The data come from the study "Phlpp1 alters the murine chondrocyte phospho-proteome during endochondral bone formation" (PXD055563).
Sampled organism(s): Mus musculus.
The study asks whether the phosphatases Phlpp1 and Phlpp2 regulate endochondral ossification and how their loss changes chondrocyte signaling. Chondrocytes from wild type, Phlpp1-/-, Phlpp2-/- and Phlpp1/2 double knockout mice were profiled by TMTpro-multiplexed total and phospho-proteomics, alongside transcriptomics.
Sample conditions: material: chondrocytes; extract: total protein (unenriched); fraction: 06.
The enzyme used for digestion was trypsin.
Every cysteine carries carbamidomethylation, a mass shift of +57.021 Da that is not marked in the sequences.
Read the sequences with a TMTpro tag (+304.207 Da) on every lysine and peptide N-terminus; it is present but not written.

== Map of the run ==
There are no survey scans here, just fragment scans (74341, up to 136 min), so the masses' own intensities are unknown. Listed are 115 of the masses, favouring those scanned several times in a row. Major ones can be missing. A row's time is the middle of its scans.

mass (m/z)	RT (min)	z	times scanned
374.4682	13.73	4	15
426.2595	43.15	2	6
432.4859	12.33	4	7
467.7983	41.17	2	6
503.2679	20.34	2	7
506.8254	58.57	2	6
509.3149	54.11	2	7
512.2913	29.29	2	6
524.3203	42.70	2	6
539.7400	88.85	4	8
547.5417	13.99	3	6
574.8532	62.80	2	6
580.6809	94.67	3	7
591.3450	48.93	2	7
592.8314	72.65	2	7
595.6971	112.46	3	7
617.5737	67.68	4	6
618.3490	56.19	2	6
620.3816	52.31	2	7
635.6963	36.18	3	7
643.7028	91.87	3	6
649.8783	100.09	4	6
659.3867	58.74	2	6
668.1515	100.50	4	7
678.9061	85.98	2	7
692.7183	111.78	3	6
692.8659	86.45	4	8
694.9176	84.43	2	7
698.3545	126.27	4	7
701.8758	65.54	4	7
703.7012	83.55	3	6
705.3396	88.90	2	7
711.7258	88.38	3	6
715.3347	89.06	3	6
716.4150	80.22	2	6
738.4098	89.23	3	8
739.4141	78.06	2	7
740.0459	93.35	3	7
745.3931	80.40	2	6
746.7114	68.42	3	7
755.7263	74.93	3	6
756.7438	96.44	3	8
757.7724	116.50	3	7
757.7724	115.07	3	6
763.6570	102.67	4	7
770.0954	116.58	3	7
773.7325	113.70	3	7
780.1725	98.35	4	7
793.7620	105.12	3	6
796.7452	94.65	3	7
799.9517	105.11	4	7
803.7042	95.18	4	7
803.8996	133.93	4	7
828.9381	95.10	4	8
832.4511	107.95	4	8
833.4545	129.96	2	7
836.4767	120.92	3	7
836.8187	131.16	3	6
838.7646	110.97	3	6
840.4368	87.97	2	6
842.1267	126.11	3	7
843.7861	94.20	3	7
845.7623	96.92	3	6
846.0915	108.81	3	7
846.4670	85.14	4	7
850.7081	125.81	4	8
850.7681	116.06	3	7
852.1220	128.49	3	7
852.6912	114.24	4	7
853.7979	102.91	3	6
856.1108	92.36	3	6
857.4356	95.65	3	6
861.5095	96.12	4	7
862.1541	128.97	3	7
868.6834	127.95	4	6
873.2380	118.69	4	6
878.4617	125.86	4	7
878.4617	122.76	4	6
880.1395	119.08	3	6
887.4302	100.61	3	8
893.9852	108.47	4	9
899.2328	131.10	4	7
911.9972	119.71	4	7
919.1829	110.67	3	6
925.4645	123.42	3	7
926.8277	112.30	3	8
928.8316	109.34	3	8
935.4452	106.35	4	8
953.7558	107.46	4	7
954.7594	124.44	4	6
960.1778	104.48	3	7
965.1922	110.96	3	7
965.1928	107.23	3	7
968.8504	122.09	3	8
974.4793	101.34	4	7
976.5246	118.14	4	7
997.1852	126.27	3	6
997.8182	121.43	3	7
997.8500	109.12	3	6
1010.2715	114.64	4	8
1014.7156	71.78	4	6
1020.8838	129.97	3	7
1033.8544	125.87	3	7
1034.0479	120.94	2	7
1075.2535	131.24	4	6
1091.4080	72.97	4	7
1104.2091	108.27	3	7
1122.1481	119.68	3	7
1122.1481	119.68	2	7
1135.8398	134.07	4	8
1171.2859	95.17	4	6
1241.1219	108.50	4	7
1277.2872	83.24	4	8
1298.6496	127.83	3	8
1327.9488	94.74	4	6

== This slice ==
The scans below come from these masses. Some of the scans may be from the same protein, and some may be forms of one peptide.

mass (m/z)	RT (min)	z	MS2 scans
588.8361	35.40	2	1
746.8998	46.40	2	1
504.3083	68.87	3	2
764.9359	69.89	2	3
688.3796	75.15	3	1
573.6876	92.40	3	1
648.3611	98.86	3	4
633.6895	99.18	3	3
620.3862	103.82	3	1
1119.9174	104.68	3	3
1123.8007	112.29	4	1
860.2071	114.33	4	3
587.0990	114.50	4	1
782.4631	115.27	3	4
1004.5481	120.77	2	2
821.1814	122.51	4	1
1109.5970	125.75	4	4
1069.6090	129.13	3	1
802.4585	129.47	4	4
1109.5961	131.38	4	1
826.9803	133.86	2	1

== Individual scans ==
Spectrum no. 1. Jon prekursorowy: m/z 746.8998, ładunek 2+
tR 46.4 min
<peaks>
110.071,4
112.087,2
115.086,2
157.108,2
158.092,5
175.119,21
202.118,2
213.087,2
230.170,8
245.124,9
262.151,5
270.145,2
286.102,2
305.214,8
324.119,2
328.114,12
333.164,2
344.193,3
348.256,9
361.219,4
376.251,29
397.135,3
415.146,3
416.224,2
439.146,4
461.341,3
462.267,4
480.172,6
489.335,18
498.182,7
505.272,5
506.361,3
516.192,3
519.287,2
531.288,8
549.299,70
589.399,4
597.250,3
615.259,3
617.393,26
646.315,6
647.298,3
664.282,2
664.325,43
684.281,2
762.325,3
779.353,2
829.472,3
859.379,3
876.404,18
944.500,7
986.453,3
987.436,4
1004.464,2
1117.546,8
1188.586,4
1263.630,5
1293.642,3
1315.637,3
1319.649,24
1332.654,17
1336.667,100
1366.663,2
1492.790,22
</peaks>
Fragment matches:
112.087 immonium R-NH3
157.108 y1-H2O
158.092 y1-NH3
175.119 y1
213.087 internal PD
245.124 y2-NH3
262.151 y2
305.214 tag ion
328.114 internal PDD
344.193 y3-NH3
348.256 a1
361.219 y3
376.251 b1
415.146 internal PDDS
461.341 a2
462.267 y4
489.335 b2
516.192 internal PDDST
531.288 y5-H2O
549.299 y5
589.399 a3
615.259 internal PDDSTV
617.393 b3
646.315 y6-H2O
647.298 y6-NH3
664.325 y6
762.325 y7-NH3
779.353 y7
829.472 b5
859.379 y8-NH3
876.404 y8
944.500 b6
986.453 y9-H2O
987.436 y9-NH3
1004.464 y9
1117.546 y10
1492.790 parent
Match: ALQPDDSTVSR [confident]

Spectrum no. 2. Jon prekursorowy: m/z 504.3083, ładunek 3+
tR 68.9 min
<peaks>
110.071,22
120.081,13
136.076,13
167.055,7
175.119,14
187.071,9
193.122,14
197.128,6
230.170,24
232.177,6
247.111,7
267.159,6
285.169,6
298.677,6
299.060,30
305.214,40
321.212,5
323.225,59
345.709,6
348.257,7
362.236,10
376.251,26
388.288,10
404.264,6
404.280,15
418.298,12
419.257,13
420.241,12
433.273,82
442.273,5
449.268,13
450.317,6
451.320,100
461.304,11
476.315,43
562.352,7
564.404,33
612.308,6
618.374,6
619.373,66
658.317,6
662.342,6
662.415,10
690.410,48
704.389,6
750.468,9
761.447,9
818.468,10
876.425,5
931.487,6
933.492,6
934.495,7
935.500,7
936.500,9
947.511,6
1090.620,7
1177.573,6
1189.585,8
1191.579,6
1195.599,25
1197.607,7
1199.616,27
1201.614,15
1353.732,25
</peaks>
Fragment matches:
305.214 tag ion
362.236 b1
449.268 b2
451.320 y1
562.352 b3
564.404 y2
619.373 b4
662.415 a5
690.410 b5
750.468 y4
761.447 b6
818.468 b7
947.511 b8
Match: GSLGAAGELK [confident]

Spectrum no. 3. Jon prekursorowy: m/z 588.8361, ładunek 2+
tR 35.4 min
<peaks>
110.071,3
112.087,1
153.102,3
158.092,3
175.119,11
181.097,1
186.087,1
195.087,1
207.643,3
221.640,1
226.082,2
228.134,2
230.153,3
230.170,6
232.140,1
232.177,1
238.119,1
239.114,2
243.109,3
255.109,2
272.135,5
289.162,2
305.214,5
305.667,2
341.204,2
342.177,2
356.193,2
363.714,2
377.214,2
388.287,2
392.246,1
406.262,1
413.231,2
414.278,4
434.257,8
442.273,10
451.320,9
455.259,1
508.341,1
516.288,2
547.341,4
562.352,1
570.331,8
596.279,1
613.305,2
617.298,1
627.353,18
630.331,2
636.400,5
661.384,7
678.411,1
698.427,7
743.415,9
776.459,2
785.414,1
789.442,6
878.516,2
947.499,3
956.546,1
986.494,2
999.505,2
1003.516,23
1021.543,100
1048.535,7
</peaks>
Fragment matches:
112.087 immonium R-NH3
158.092 y1-NH3
175.119 y1
272.135 y2-NH3
289.162 y2
305.214 tag ion
406.262 a1
434.257 b1
516.288 y4
547.341 b2
613.305 y5-NH3
630.331 y5
661.384 b3
743.415 y6
789.442 b4
Match: EINQVNR [confident]

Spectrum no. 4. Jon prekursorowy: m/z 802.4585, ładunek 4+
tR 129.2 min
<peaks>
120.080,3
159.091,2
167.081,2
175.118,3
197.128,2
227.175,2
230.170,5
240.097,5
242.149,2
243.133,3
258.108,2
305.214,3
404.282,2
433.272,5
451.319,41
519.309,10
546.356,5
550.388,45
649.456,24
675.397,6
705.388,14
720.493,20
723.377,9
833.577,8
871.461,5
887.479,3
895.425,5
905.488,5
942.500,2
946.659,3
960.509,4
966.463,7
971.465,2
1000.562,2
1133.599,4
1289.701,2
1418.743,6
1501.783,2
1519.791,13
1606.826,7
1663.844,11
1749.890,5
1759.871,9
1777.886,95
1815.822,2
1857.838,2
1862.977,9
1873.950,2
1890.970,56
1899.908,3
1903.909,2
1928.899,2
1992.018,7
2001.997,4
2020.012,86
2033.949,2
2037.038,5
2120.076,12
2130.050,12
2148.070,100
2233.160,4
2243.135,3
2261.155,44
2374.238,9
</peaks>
Fragment matches:
227.175 internal LL
240.097 internal EQ-H2O
242.149 internal QL
243.133 internal IE
258.108 internal EQ
305.214 tag ion
433.272 b1
451.319 y1
546.356 b2
550.388 y2
649.456 y3
675.397 b3
720.493 y4
833.577 y5
887.479 b5-H2O
905.488 b5
946.659 y6
1000.562 b6-H2O
1133.599 b7
1289.701 b8
1418.743 b9
1501.783 b10-H2O
1519.791 b10
1606.826 b11
1663.844 b12
1749.890 a13
1759.871 b13-H2O
1777.886 b13
1862.977 a14
1873.950 b14-NH3
1890.970 b14
1992.018 a15
2001.997 b15-H2O
2020.012 b15
2120.076 a16
2130.050 b16-H2O
2148.070 b16
2233.160 a17
2243.135 b17-H2O
2261.155 b17
2374.238 b18
Match: QIEETIDRETSGNLEQLLLAVVK [confident]

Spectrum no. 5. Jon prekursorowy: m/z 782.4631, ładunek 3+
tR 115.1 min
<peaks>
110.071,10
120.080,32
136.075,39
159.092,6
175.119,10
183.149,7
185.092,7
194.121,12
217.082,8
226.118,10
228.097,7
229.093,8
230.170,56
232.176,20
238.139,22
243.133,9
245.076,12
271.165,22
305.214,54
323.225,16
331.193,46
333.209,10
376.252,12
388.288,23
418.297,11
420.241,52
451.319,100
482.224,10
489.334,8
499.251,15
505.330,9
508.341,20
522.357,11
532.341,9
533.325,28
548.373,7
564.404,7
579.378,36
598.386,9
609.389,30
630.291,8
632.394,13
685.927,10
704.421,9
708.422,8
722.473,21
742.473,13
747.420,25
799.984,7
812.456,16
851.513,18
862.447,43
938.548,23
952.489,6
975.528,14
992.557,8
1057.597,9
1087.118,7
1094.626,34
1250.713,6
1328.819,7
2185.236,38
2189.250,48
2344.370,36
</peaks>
Fragment matches:
305.214 tag ion
420.241 b1
451.319 y1
505.330 a2
508.341 y2
533.325 b2
609.389 y3
632.394 b3
685.927 y7^2
704.421 b7^2
722.473 y4
742.473 y8^2
747.420 b4
799.984 y9^2
812.456 b9^2
851.513 y5
862.447 b5
938.548 y6
975.528 b6
Match: DLVDDLKSELTGK [confident]

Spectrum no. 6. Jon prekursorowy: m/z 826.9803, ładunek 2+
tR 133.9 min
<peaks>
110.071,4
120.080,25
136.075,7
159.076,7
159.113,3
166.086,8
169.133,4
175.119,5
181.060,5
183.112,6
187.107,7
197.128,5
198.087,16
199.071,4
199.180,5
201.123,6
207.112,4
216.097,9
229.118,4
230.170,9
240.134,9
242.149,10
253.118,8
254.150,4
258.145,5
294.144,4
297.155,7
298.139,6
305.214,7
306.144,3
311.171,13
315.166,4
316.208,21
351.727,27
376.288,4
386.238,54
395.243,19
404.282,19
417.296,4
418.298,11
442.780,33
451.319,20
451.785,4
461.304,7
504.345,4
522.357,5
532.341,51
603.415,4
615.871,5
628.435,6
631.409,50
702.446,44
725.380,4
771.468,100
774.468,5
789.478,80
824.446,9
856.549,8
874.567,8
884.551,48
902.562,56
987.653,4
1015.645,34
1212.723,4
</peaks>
Fragment matches:
120.080 immonium F
159.076 internal AS
159.113 internal SV-CO
166.086 y1
183.112 internal SL-H2O
187.107 internal SV
198.087 internal QS-H2O
201.123 internal SL
216.097 internal QS
240.134 internal VAS-H2O
242.149 internal IQ
253.118 y2
258.145 internal VAS
297.155 internal QSV-H2O
305.214 tag ion
306.144 y3-H2O
315.166 internal QSV
376.288 a1
404.282 b1
461.304 b2
504.345 a3
532.341 b3
603.415 a4
631.409 b4
702.446 b5
771.468 b6-H2O
789.478 b6
874.567 a7
884.551 b7-H2O
902.562 b7
987.653 a8
1015.645 b8
1212.723 b10-H2O
Match: VGAVASLIQSVASF [confident]

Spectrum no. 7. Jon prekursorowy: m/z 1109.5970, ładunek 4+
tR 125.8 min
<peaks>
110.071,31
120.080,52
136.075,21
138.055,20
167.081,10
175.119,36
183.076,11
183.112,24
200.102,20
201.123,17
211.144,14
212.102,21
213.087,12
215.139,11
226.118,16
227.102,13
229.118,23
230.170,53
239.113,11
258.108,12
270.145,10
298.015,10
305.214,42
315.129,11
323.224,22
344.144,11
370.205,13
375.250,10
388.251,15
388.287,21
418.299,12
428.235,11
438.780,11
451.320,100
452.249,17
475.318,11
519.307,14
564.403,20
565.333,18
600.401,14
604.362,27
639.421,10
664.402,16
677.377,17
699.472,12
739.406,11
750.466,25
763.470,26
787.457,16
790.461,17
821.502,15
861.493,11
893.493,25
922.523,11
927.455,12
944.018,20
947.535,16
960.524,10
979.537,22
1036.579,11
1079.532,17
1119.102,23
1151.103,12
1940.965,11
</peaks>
Fragment matches:
120.080 immonium F
258.108 internal AGE
305.214 tag ion
315.129 internal DAQ
344.144 internal IDD
451.320 y1
452.249 b1
564.403 y2
565.333 b2
600.401 b3-CH4SO
664.402 b3
699.472 b4-CH4SO
750.466 y4
763.470 b4
787.457 b11^2
821.502 y5
893.493 b13^2
944.018 b14^2
979.537 b15^2
1151.103 b18^2
Match: M[+15.9949]LVVLLQANRDPDTAIDDAQVELDAQALFQAGELK [probable]

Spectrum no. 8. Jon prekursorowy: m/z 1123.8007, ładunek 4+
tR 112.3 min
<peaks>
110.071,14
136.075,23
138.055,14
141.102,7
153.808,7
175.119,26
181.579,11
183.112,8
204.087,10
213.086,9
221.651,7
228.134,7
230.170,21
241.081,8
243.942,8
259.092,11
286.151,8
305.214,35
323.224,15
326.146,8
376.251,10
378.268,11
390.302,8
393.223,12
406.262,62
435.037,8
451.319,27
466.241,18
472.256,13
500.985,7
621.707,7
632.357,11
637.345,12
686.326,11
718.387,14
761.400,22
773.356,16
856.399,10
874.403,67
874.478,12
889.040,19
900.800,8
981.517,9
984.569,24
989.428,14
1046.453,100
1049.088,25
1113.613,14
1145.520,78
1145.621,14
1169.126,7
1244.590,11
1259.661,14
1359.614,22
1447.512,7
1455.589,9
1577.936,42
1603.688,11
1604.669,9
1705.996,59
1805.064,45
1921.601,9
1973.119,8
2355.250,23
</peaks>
Fragment matches:
136.075 immonium Y
175.119 y1
228.134 internal QV
241.081 internal EE-H2O
259.092 internal EE
286.151 y2-NH3
305.214 tag ion
378.268 a1
406.262 b1
466.241 y3
632.357 b3
686.326 y5
761.400 b4
773.356 y6
856.399 y7-H2O
874.403 y7
874.478 b5
984.569 b12^2
989.428 y8
1046.453 y9
1049.088 b13^2
1113.613 b14^2
1145.520 y10
1169.126 b15-H2O^2
1244.590 y11
1259.661 b16^2
1359.614 y12
1577.936 b9
1603.688 y14
1705.996 b10
1805.064 b11
2355.250 b15
Match: TPEELSAIKQVYEEEYGSNLEDDVVGDTSGYYQR [confident]

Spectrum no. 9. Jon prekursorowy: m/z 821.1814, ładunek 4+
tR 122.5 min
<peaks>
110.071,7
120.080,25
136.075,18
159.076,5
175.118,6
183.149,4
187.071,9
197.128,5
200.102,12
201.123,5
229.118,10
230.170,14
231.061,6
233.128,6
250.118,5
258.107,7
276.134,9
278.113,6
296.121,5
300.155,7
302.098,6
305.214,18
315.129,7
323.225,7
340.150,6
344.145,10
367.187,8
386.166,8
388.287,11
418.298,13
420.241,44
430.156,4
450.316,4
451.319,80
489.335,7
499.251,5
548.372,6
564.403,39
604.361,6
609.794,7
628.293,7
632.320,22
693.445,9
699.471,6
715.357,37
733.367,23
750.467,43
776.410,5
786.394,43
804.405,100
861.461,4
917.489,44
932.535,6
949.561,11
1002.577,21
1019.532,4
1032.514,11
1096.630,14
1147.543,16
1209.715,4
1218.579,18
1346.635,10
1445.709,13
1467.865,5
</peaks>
Compared with scan 7, the neutral mass is about 1153.66 Da lighter. The peaks in common include that scan's y1, y2 and y4.
Fragment matches:
120.080 immonium F
159.076 internal DA-CO
187.071 internal DA
200.102 internal AQ
201.123 internal ID-CO
229.118 internal ID
231.061 internal DD
258.107 internal AGE
276.134 internal FQ
300.155 internal AID
302.098 internal DDA
305.214 tag ion
315.129 internal DAQ
344.145 internal IDD
386.166 internal DAQA
420.241 b1
430.156 internal DDAQ
451.319 y1
564.403 y2
632.320 b3
693.445 y3
715.357 b4-H2O
733.367 b4
750.467 y4
776.410 a5
786.394 b5-H2O
804.405 b5
917.489 b6
932.535 y6-NH3
949.561 y6
1032.514 b7
1096.630 y7
1147.543 b8
1209.715 y8
1218.579 b9
1346.635 b10
1445.709 b11
Match: DPDTAIDDAQVELDAQALFQAGELK [confident]

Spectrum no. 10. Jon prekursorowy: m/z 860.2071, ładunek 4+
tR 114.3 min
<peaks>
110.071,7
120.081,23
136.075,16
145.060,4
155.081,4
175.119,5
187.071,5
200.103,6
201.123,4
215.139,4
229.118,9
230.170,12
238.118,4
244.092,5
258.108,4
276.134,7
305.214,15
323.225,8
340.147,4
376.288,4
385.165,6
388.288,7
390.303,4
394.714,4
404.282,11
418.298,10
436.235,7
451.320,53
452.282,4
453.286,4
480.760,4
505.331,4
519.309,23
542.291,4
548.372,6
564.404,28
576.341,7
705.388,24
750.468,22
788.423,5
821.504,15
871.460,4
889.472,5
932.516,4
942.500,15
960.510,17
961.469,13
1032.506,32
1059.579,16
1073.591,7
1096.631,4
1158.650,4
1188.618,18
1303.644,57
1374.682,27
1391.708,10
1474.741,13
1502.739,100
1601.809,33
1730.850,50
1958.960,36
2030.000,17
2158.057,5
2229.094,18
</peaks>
Compared with scan 9, the neutral mass is about 156.10 Da heavier. Shared peaks include that scan's y1, y2, y4 and y7. Shifted by that mass: that scan's b1 to 576.341 (b2 here), b3 to 788.423 (b4 here), b4 to 889.472 (b5 here), b5 to 960.510 (b6 here), b6 to 1073.591 (b7 here).
Fragment matches:
120.081 immonium F
187.071 internal DA
200.103 internal AQ
201.123 internal ID-CO
229.118 internal ID
258.108 internal AGE
276.134 internal FQ
305.214 tag ion
394.714 b4^2
436.235 b5-H2O^2
451.320 y1
480.760 b6^2
564.404 y2
576.341 b2
750.468 y4
788.423 b4
821.504 y5
871.460 b5-H2O
889.472 b5
932.516 a6
942.500 b6-H2O
960.510 b6
1059.579 y17-NH3^2
1073.591 b7
1096.631 y7
1188.618 b8
1303.644 b9
1374.682 b10
1474.741 a11
1502.739 b11
1601.809 b12
1730.850 b13
1958.960 b15
2030.000 b16
2158.057 b17
2229.094 b18
Match: RDPDTAIDDAQVELDAQALFQAGELK [confident]

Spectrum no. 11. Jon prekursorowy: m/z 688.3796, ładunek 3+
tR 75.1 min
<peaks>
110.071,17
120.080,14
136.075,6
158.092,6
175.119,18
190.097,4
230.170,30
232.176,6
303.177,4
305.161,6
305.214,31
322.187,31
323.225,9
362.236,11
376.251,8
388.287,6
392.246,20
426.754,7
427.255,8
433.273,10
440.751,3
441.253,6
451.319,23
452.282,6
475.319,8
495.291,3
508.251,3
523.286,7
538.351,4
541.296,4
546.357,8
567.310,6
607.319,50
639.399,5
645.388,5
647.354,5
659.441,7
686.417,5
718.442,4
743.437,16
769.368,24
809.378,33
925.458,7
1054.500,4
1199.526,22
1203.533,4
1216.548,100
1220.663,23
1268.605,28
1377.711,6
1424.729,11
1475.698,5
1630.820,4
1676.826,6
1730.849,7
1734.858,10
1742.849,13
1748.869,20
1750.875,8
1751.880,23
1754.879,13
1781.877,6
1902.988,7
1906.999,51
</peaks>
Fragment matches:
305.214 tag ion
362.236 b1
451.319 y1
538.351 y2
639.399 y3
686.417 b4
1377.711 y10
1424.729 b11
Match: GPQVSSSLNLDTSK with a sodium ion in place of a proton (+21.982 Da) (unlocalised) [possible]

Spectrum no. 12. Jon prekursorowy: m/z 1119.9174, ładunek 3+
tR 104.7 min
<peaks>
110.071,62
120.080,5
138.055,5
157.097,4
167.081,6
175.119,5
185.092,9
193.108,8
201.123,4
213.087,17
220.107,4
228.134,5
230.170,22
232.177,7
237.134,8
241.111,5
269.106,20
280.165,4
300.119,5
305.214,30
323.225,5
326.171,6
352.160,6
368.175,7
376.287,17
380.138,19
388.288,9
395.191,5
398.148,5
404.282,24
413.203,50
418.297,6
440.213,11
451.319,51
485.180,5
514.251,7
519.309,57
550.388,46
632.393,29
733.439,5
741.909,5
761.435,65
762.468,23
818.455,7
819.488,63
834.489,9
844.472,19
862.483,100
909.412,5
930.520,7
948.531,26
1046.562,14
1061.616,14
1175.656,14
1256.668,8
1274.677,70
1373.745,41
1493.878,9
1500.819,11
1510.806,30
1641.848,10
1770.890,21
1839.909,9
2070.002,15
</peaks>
Fragment matches:
110.071 immonium H
157.097 internal PS-CO
167.081 internal PS-H2O
185.092 internal PS
201.123 internal SL
213.087 internal PD
228.134 internal IN
237.134 internal VH
241.111 internal HM-CO
269.106 internal HM
300.119 internal SPD
305.214 tag ion
326.171 internal PDI
352.160 internal DVH
368.175 internal VHM
376.287 a1
380.138 internal HME-H2O
398.148 internal HME
404.282 b1
413.203 internal PSLD
440.213 internal PDIN
451.319 y1
485.180 internal HMES
519.309 b2
550.388 y2
632.393 b3
733.439 a4
741.909 y11-H2O^2
761.435 b4
762.468 y4
819.488 y5
834.489 a5
844.472 b5-H2O
862.483 b5
930.520 y6-H2O
948.531 y6
1046.562 b7
1061.616 y7
1175.656 y8
1256.668 b9-H2O
1274.677 b9
1373.745 b10
1500.819 y11
1510.806 b11
1641.848 b12
1770.890 b13
1839.909 b14-H2O
2070.002 b16
Match: VDLETPSLDVHMESPDINIEGPDVK [confident]

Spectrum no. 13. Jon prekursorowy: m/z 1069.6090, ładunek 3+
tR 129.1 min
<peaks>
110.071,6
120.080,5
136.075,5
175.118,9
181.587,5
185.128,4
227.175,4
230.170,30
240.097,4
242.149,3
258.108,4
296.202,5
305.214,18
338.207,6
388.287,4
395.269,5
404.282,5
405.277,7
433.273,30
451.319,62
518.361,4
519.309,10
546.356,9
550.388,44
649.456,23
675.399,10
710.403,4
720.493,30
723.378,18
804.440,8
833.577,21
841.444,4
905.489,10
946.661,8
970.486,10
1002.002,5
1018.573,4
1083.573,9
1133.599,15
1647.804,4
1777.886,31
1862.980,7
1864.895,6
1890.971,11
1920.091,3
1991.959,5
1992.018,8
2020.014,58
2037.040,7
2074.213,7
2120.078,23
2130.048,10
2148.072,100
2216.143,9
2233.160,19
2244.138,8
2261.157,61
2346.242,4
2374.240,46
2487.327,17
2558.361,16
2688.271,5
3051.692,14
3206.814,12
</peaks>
The same neutral mass as scan 4, in a different charge state and at about the same time. Shared peaks include that scan's b17, b18, y1, y2, y3, y4, y5 and y6.
Fragment matches:
185.128 internal LA
227.175 internal LL
240.097 internal EQ-H2O
242.149 internal QL
258.108 internal EQ
305.214 tag ion
405.277 a1
433.273 b1
451.319 y1
518.361 a2
546.356 b2
550.388 y2
649.456 y3
675.399 b3
720.493 y4
804.440 b4
833.577 y5
905.489 b5
946.661 y6
1002.002 b15-NH3^2
1018.573 b6
1133.599 b7
1777.886 b13
1862.980 a14
1890.971 b14
1992.018 a15
2020.014 b15
2074.213 y16
2120.078 a16
2130.048 b16-H2O
2148.072 b16
2233.160 a17
2244.138 b17-NH3
2261.157 b17
2346.242 a18
2374.240 b18
2487.327 b19
2558.361 b20
3206.814 parent
Match: QIEETIDRETSGNLEQLLLAVVK [confident]

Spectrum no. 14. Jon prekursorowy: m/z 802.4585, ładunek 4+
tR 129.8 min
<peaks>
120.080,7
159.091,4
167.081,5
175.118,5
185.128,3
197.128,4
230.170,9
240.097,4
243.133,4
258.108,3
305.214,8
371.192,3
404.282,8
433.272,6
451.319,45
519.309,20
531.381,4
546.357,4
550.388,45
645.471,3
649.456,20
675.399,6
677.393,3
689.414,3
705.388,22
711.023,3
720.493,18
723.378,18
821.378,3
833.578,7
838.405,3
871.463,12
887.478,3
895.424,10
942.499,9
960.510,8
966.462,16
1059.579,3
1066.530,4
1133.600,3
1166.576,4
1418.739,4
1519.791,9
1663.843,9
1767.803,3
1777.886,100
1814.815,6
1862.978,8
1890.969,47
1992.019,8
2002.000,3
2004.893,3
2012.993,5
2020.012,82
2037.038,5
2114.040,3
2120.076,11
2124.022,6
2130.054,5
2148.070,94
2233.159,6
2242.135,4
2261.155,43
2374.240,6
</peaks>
Same precursor as scan 4. Shared peaks include scan 4's b16, b17, b18, y1, y2, y3, y4 and y5.
Fragment matches:
185.128 internal LA
240.097 internal EQ-H2O
243.133 internal IE
258.108 internal EQ
305.214 tag ion
371.192 internal LEQ
433.272 b1
451.319 y1
546.357 b2
550.388 y2
649.456 y3
675.399 b3
720.493 y4
833.578 y5
887.478 b5-H2O
1133.600 b7
1418.739 b9
1519.791 b10
1663.843 b12
1777.886 b13
1862.978 a14
1890.969 b14
1992.019 a15
2002.000 b15-H2O
2020.012 b15
2120.076 a16
2130.054 b16-H2O
2148.070 b16
2233.159 a17
2261.155 b17
2374.240 b18
Match: QIEETIDRETSGNLEQLLLAVVK [confident]

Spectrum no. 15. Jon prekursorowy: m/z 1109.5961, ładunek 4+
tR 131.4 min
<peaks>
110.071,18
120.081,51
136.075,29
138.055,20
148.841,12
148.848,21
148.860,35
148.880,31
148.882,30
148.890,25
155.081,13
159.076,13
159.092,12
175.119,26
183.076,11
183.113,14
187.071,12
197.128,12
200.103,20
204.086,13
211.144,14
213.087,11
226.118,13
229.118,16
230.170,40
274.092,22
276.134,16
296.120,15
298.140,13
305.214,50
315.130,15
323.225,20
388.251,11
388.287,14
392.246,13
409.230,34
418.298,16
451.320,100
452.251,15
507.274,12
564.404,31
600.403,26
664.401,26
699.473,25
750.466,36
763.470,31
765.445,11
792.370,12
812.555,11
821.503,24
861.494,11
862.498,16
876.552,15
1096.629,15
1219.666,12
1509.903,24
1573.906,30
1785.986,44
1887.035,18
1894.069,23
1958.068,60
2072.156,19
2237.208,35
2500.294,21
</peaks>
The same precursor as scan 7, but 6 min later. The peaks in common include that scan's b1, b3, b4, y1, y2, y4 and y5.
Fragment matches:
120.081 immonium F
305.214 tag ion
315.130 internal DAQ
451.320 y1
452.251 b1
564.404 y2
600.403 b3-CH4SO
664.401 b3
699.473 b4-CH4SO
750.466 y4
763.470 b4
812.555 b5-CH4SO
821.503 y5
876.552 b5
1096.629 y7
1509.903 b11-CH4SO
1573.906 b11
1785.986 b13
1887.035 b14
1894.069 b15-CH4SO
1958.068 b15
2237.208 b18-CH4SO
2500.294 b20
Match: M[+15.9949]LVVLLQANRDPDTAIDDAQVELDAQALFQAGELK [probable]

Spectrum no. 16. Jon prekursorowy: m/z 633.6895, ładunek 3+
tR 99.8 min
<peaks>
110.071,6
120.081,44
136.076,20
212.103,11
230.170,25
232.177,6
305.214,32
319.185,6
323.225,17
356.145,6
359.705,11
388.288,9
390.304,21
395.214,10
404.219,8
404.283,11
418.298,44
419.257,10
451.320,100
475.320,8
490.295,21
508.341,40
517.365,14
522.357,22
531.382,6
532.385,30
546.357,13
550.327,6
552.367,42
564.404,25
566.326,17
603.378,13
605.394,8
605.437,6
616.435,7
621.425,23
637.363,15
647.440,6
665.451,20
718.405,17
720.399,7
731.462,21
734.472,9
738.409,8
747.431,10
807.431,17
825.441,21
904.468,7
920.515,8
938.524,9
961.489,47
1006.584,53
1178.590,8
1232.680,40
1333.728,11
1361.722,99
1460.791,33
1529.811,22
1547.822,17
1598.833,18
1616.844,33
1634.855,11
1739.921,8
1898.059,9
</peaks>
Fragment matches:
120.081 immonium F
136.076 immonium Y
305.214 tag ion
419.257 b1
451.320 y1
564.404 y2
566.326 b2
637.363 b3
647.440 y3-CH4SO
720.399 b4-H2O
734.472 y4-CH4SO
738.409 b4
807.431 b5-H2O
825.441 b5
920.515 b6-H2O
938.524 b6
1333.728 y9
Match: NFATSLYSM[+15.9949]IK [confident]

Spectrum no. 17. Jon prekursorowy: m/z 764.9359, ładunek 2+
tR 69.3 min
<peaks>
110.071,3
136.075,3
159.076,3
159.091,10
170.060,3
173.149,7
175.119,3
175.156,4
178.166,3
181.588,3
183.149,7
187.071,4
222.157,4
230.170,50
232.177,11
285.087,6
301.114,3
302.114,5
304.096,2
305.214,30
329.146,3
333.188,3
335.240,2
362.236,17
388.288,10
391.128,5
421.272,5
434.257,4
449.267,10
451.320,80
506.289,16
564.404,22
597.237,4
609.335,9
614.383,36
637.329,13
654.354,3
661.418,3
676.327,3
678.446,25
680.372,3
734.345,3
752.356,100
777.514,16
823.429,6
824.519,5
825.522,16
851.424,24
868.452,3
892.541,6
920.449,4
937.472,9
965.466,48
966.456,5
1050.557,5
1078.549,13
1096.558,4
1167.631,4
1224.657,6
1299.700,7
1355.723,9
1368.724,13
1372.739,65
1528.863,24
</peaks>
Fragment matches:
304.096 internal GMD
305.214 tag ion
329.146 internal DVN
362.236 b1
391.128 internal SGMD
421.272 a2
449.267 b2
451.320 y1
506.289 b3
564.404 y2
609.335 a4
637.329 b4
661.418 y3-NH3
678.446 y3
734.345 b5-H2O
752.356 b5
777.514 y4
823.429 a6
851.424 b6
892.541 y5
937.472 a7
965.466 b7
1050.557 a8
1078.549 b8
1167.631 y8
1528.863 parent
Match: GSGMDVNLK [confident]

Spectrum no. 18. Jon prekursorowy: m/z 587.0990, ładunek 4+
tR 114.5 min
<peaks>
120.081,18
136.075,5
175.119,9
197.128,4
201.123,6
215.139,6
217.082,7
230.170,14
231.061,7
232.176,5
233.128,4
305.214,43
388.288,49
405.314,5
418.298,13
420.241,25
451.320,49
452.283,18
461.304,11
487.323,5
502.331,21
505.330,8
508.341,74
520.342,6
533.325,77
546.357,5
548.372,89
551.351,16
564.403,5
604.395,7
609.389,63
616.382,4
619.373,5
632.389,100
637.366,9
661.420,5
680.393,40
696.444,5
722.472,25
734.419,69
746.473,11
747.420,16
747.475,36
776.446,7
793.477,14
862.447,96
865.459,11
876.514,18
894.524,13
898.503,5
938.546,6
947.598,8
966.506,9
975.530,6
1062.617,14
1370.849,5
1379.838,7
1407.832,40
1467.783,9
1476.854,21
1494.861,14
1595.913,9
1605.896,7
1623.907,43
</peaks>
Same neutral mass as scan 5, in a different charge state. The peaks in common include that scan's b4, b5, b6, y1, y2, y3, y4 and y6.
Fragment matches:
197.128 internal LT-H2O
215.139 internal LT
217.082 internal SE
231.061 internal DD
305.214 tag ion
420.241 b1
451.320 y1
502.331 internal KS-H2O
505.330 a2
508.341 y2
520.342 internal KS
533.325 b2
604.395 a3
609.389 y3
632.389 b3
661.420 internal DLK
722.472 y4
747.420 b4
776.446 internal DDLK
862.447 b5
938.546 y6
975.530 b6
1370.849 y7
1379.838 a7
1407.832 b7
1476.854 b8-H2O
1494.861 b8
1595.913 a9
1605.896 b9-H2O
1623.907 b9
Match: DLVDDLKSELTGK [confident]

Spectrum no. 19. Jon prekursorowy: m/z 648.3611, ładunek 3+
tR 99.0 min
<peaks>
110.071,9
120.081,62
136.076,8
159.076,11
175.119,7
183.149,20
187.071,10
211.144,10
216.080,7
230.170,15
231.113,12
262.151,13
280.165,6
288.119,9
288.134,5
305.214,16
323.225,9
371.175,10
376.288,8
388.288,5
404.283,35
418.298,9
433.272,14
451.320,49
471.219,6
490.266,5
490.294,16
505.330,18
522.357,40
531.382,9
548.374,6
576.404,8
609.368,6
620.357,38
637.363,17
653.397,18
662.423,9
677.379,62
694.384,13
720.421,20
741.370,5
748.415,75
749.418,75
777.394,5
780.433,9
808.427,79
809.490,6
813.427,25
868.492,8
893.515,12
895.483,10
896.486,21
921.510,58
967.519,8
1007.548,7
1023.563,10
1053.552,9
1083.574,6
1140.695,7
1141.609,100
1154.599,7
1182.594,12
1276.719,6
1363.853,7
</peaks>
Fragment matches: -
Match: none found

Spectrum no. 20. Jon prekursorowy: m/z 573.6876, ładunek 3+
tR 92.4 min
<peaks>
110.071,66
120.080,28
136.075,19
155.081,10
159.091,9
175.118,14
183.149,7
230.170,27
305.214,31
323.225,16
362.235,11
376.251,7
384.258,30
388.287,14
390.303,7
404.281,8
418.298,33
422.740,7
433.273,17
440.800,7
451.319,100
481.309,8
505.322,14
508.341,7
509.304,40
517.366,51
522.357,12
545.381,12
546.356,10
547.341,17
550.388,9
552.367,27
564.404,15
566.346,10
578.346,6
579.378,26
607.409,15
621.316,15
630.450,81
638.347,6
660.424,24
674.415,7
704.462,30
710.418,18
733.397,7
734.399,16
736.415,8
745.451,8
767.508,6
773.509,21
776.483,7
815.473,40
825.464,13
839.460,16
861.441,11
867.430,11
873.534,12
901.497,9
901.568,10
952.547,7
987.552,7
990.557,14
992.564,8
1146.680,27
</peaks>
Fragment matches:
110.071 immonium H
305.214 tag ion
384.258 b4^2
390.303 a1
418.298 b1
440.800 b5^2
451.319 y1
505.322 b6^2
517.366 b2
522.357 y2
579.378 y3
630.450 b3
710.418 y4
767.508 b4
839.460 y5
952.547 y6
Match: IVIHLEMGAK [confident]

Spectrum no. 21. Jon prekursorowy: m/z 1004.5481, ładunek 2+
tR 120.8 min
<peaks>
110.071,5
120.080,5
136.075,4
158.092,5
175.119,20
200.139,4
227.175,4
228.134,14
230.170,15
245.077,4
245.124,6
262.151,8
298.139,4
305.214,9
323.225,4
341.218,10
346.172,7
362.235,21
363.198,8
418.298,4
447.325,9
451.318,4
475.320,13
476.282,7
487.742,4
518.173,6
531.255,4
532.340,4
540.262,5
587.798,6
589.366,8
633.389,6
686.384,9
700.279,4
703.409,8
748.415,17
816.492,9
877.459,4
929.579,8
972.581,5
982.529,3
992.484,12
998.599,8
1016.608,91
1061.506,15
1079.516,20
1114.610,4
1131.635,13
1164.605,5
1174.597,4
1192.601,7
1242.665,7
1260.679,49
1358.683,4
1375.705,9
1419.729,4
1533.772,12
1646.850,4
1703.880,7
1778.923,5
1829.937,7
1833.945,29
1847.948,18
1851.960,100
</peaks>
Fragment matches:
158.092 y1-NH3
175.119 y1
200.139 internal LN-CO
227.175 internal IL
228.134 internal LN
245.077 internal DE
245.124 y2-NH3
262.151 y2
305.214 tag ion
341.218 internal ILN
346.172 y3-NH3
362.235 b1
363.198 y3
447.325 a2
475.320 b2
476.282 y4
532.340 b3
589.366 y5
633.389 b4
686.384 y6-NH3
703.409 y6
748.415 b5
816.492 y7
877.459 b6
929.579 y8
992.484 b7
998.599 y9-H2O
1016.608 y9
1061.506 b8-H2O
1079.516 b8
1114.610 y10-NH3
1131.635 y10
1164.605 a9
1174.597 b9-H2O
1192.601 b9
1242.665 y11-H2O
1260.679 y11
1358.683 y12-NH3
1375.705 y12
1419.729 b11
1533.772 y14
1646.850 y15
Match: GLGTDEDSILNLLTSR [confident]

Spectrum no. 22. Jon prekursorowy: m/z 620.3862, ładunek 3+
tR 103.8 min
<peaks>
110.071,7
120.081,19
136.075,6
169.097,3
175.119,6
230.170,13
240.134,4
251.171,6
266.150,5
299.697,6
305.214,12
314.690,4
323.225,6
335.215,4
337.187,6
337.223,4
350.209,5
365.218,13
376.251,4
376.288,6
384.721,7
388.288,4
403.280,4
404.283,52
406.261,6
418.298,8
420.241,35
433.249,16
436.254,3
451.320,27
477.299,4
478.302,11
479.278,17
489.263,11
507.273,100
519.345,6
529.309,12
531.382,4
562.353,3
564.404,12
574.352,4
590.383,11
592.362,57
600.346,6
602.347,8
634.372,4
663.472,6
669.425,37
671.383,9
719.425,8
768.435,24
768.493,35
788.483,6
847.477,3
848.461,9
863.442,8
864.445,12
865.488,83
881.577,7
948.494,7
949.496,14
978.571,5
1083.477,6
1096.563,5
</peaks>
Fragment matches:
175.119 y1
240.134 internal PAA
266.150 internal PPA
305.214 tag ion
337.187 internal PPAA
365.218 internal PPAV
376.288 a1
384.721 y8^2
404.283 b1
433.249 y9^2
478.302 internal PPAVI
529.309 y5
600.346 y6
669.425 b4
671.383 y7
719.425 y15-H2O^2
768.435 y8
768.493 b5
847.477 y9-H2O
848.461 y9-NH3
865.488 y9
881.577 b6
978.571 y10
Match: VPPAVIIPPAAPLSGR [confident]

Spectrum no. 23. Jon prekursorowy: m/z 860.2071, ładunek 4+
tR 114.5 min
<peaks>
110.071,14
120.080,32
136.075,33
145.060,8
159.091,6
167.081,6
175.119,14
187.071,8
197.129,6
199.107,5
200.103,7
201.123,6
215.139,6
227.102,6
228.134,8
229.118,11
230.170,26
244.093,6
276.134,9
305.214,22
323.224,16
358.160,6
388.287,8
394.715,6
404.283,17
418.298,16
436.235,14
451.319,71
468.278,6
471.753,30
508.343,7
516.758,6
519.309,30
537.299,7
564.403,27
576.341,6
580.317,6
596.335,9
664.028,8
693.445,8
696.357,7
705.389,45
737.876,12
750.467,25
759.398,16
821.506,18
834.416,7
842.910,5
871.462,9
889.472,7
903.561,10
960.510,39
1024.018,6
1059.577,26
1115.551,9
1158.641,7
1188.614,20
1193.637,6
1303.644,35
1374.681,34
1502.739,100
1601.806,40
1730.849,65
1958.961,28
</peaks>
The same precursor as scan 10 and at about the same time. The peaks in common include that scan's b11, b12, b13, b15, y1, y2, y4 and y5.
Fragment matches:
120.080 immonium F
187.071 internal DA
200.103 internal AQ
201.123 internal ID-CO
228.134 internal QV
229.118 internal ID
276.134 internal FQ
305.214 tag ion
358.160 internal ELD
394.715 b4^2
436.235 b5-H2O^2
451.319 y1
471.753 b6-H2O^2
537.299 b7^2
564.403 y2
576.341 b2
693.445 y3
750.467 y4
821.506 y5
871.462 b5-H2O
889.472 b5
960.510 b6
1059.577 y17-NH3^2
1188.614 b8
1303.644 b9
1374.681 b10
1502.739 b11
1601.806 b12
1730.849 b13
1958.961 b15
Match: RDPDTAIDDAQVELDAQALFQAGELK [confident]

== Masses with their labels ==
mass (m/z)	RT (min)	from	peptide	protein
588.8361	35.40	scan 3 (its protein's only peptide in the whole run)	EINQVNR	C1galt1 (rests on one peptide)
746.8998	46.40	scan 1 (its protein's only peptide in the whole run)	ALQPDDSTVSR	Heatr6 (rests on one peptide)
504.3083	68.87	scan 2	GSLGAAGELK	Ahnak
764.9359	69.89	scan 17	GSGMDVNLK	Ahnak
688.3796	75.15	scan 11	GPQVSSSLNLDTSK + a sodium ion in place of a proton (+21.982 Da) (site open) (only a guess)	Ahnak, if the peptide is right
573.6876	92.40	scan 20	IVIHLEMGAK	Cpq
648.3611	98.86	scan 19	no label	-
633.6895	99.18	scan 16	NFATSLYSM[+15.9949]IK	Anxa5
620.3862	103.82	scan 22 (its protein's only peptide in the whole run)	VPPAVIIPPAAPLSGR	Wnk1 (rests on one peptide)
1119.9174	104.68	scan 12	VDLETPSLDVHMESPDINIEGPDVK	Ahnak
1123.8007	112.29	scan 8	TPEELSAIKQVYEEEYGSNLEDDVVGDTSGYYQR	Anxa5
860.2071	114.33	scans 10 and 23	RDPDTAIDDAQVELDAQALFQAGELK	Anxa5
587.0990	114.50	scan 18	DLVDDLKSELTGK	Anxa5
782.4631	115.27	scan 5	DLVDDLKSELTGK	Anxa5
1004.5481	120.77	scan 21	GLGTDEDSILNLLTSR	Anxa5
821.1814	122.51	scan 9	DPDTAIDDAQVELDAQALFQAGELK	Anxa5
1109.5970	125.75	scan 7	M[+15.9949]LVVLLQANRDPDTAIDDAQVELDAQALFQAGELK	Anxa5
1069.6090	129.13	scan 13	QIEETIDRETSGNLEQLLLAVVK	Anxa5
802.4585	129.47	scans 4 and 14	QIEETIDRETSGNLEQLLLAVVK	Anxa5
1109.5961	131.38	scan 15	M[+15.9949]LVVLLQANRDPDTAIDDAQVELDAQALFQAGELK	Anxa5
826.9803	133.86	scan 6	VGAVASLIQSVASF	Cpq

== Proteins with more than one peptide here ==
- Scans 2, 12 and 17: 3 peptides of AHNAK nucleoprotein (Ahnak, E9Q616). These scans cover residues 4727-4751, 5215-5223 and 5243-5252 of its 5656 residues. Scan 11 may belong here too.
- Scans 4, 5, 7, 8, 9, 10, 13, 14, 15, 16, 18, 21 and 23: 8 peptides of Annexin A5 (Anxa5, P48036). These scans cover residues 28-43, 62-74, 116-184, 218-240 and 289-299 of its 319 residues.
- Scans 6 and 20: 2 peptides of Carboxypeptidase Q (Cpq, Q9WVJ3). These scans cover residues 195-208 and 250-259 of its 470 residues.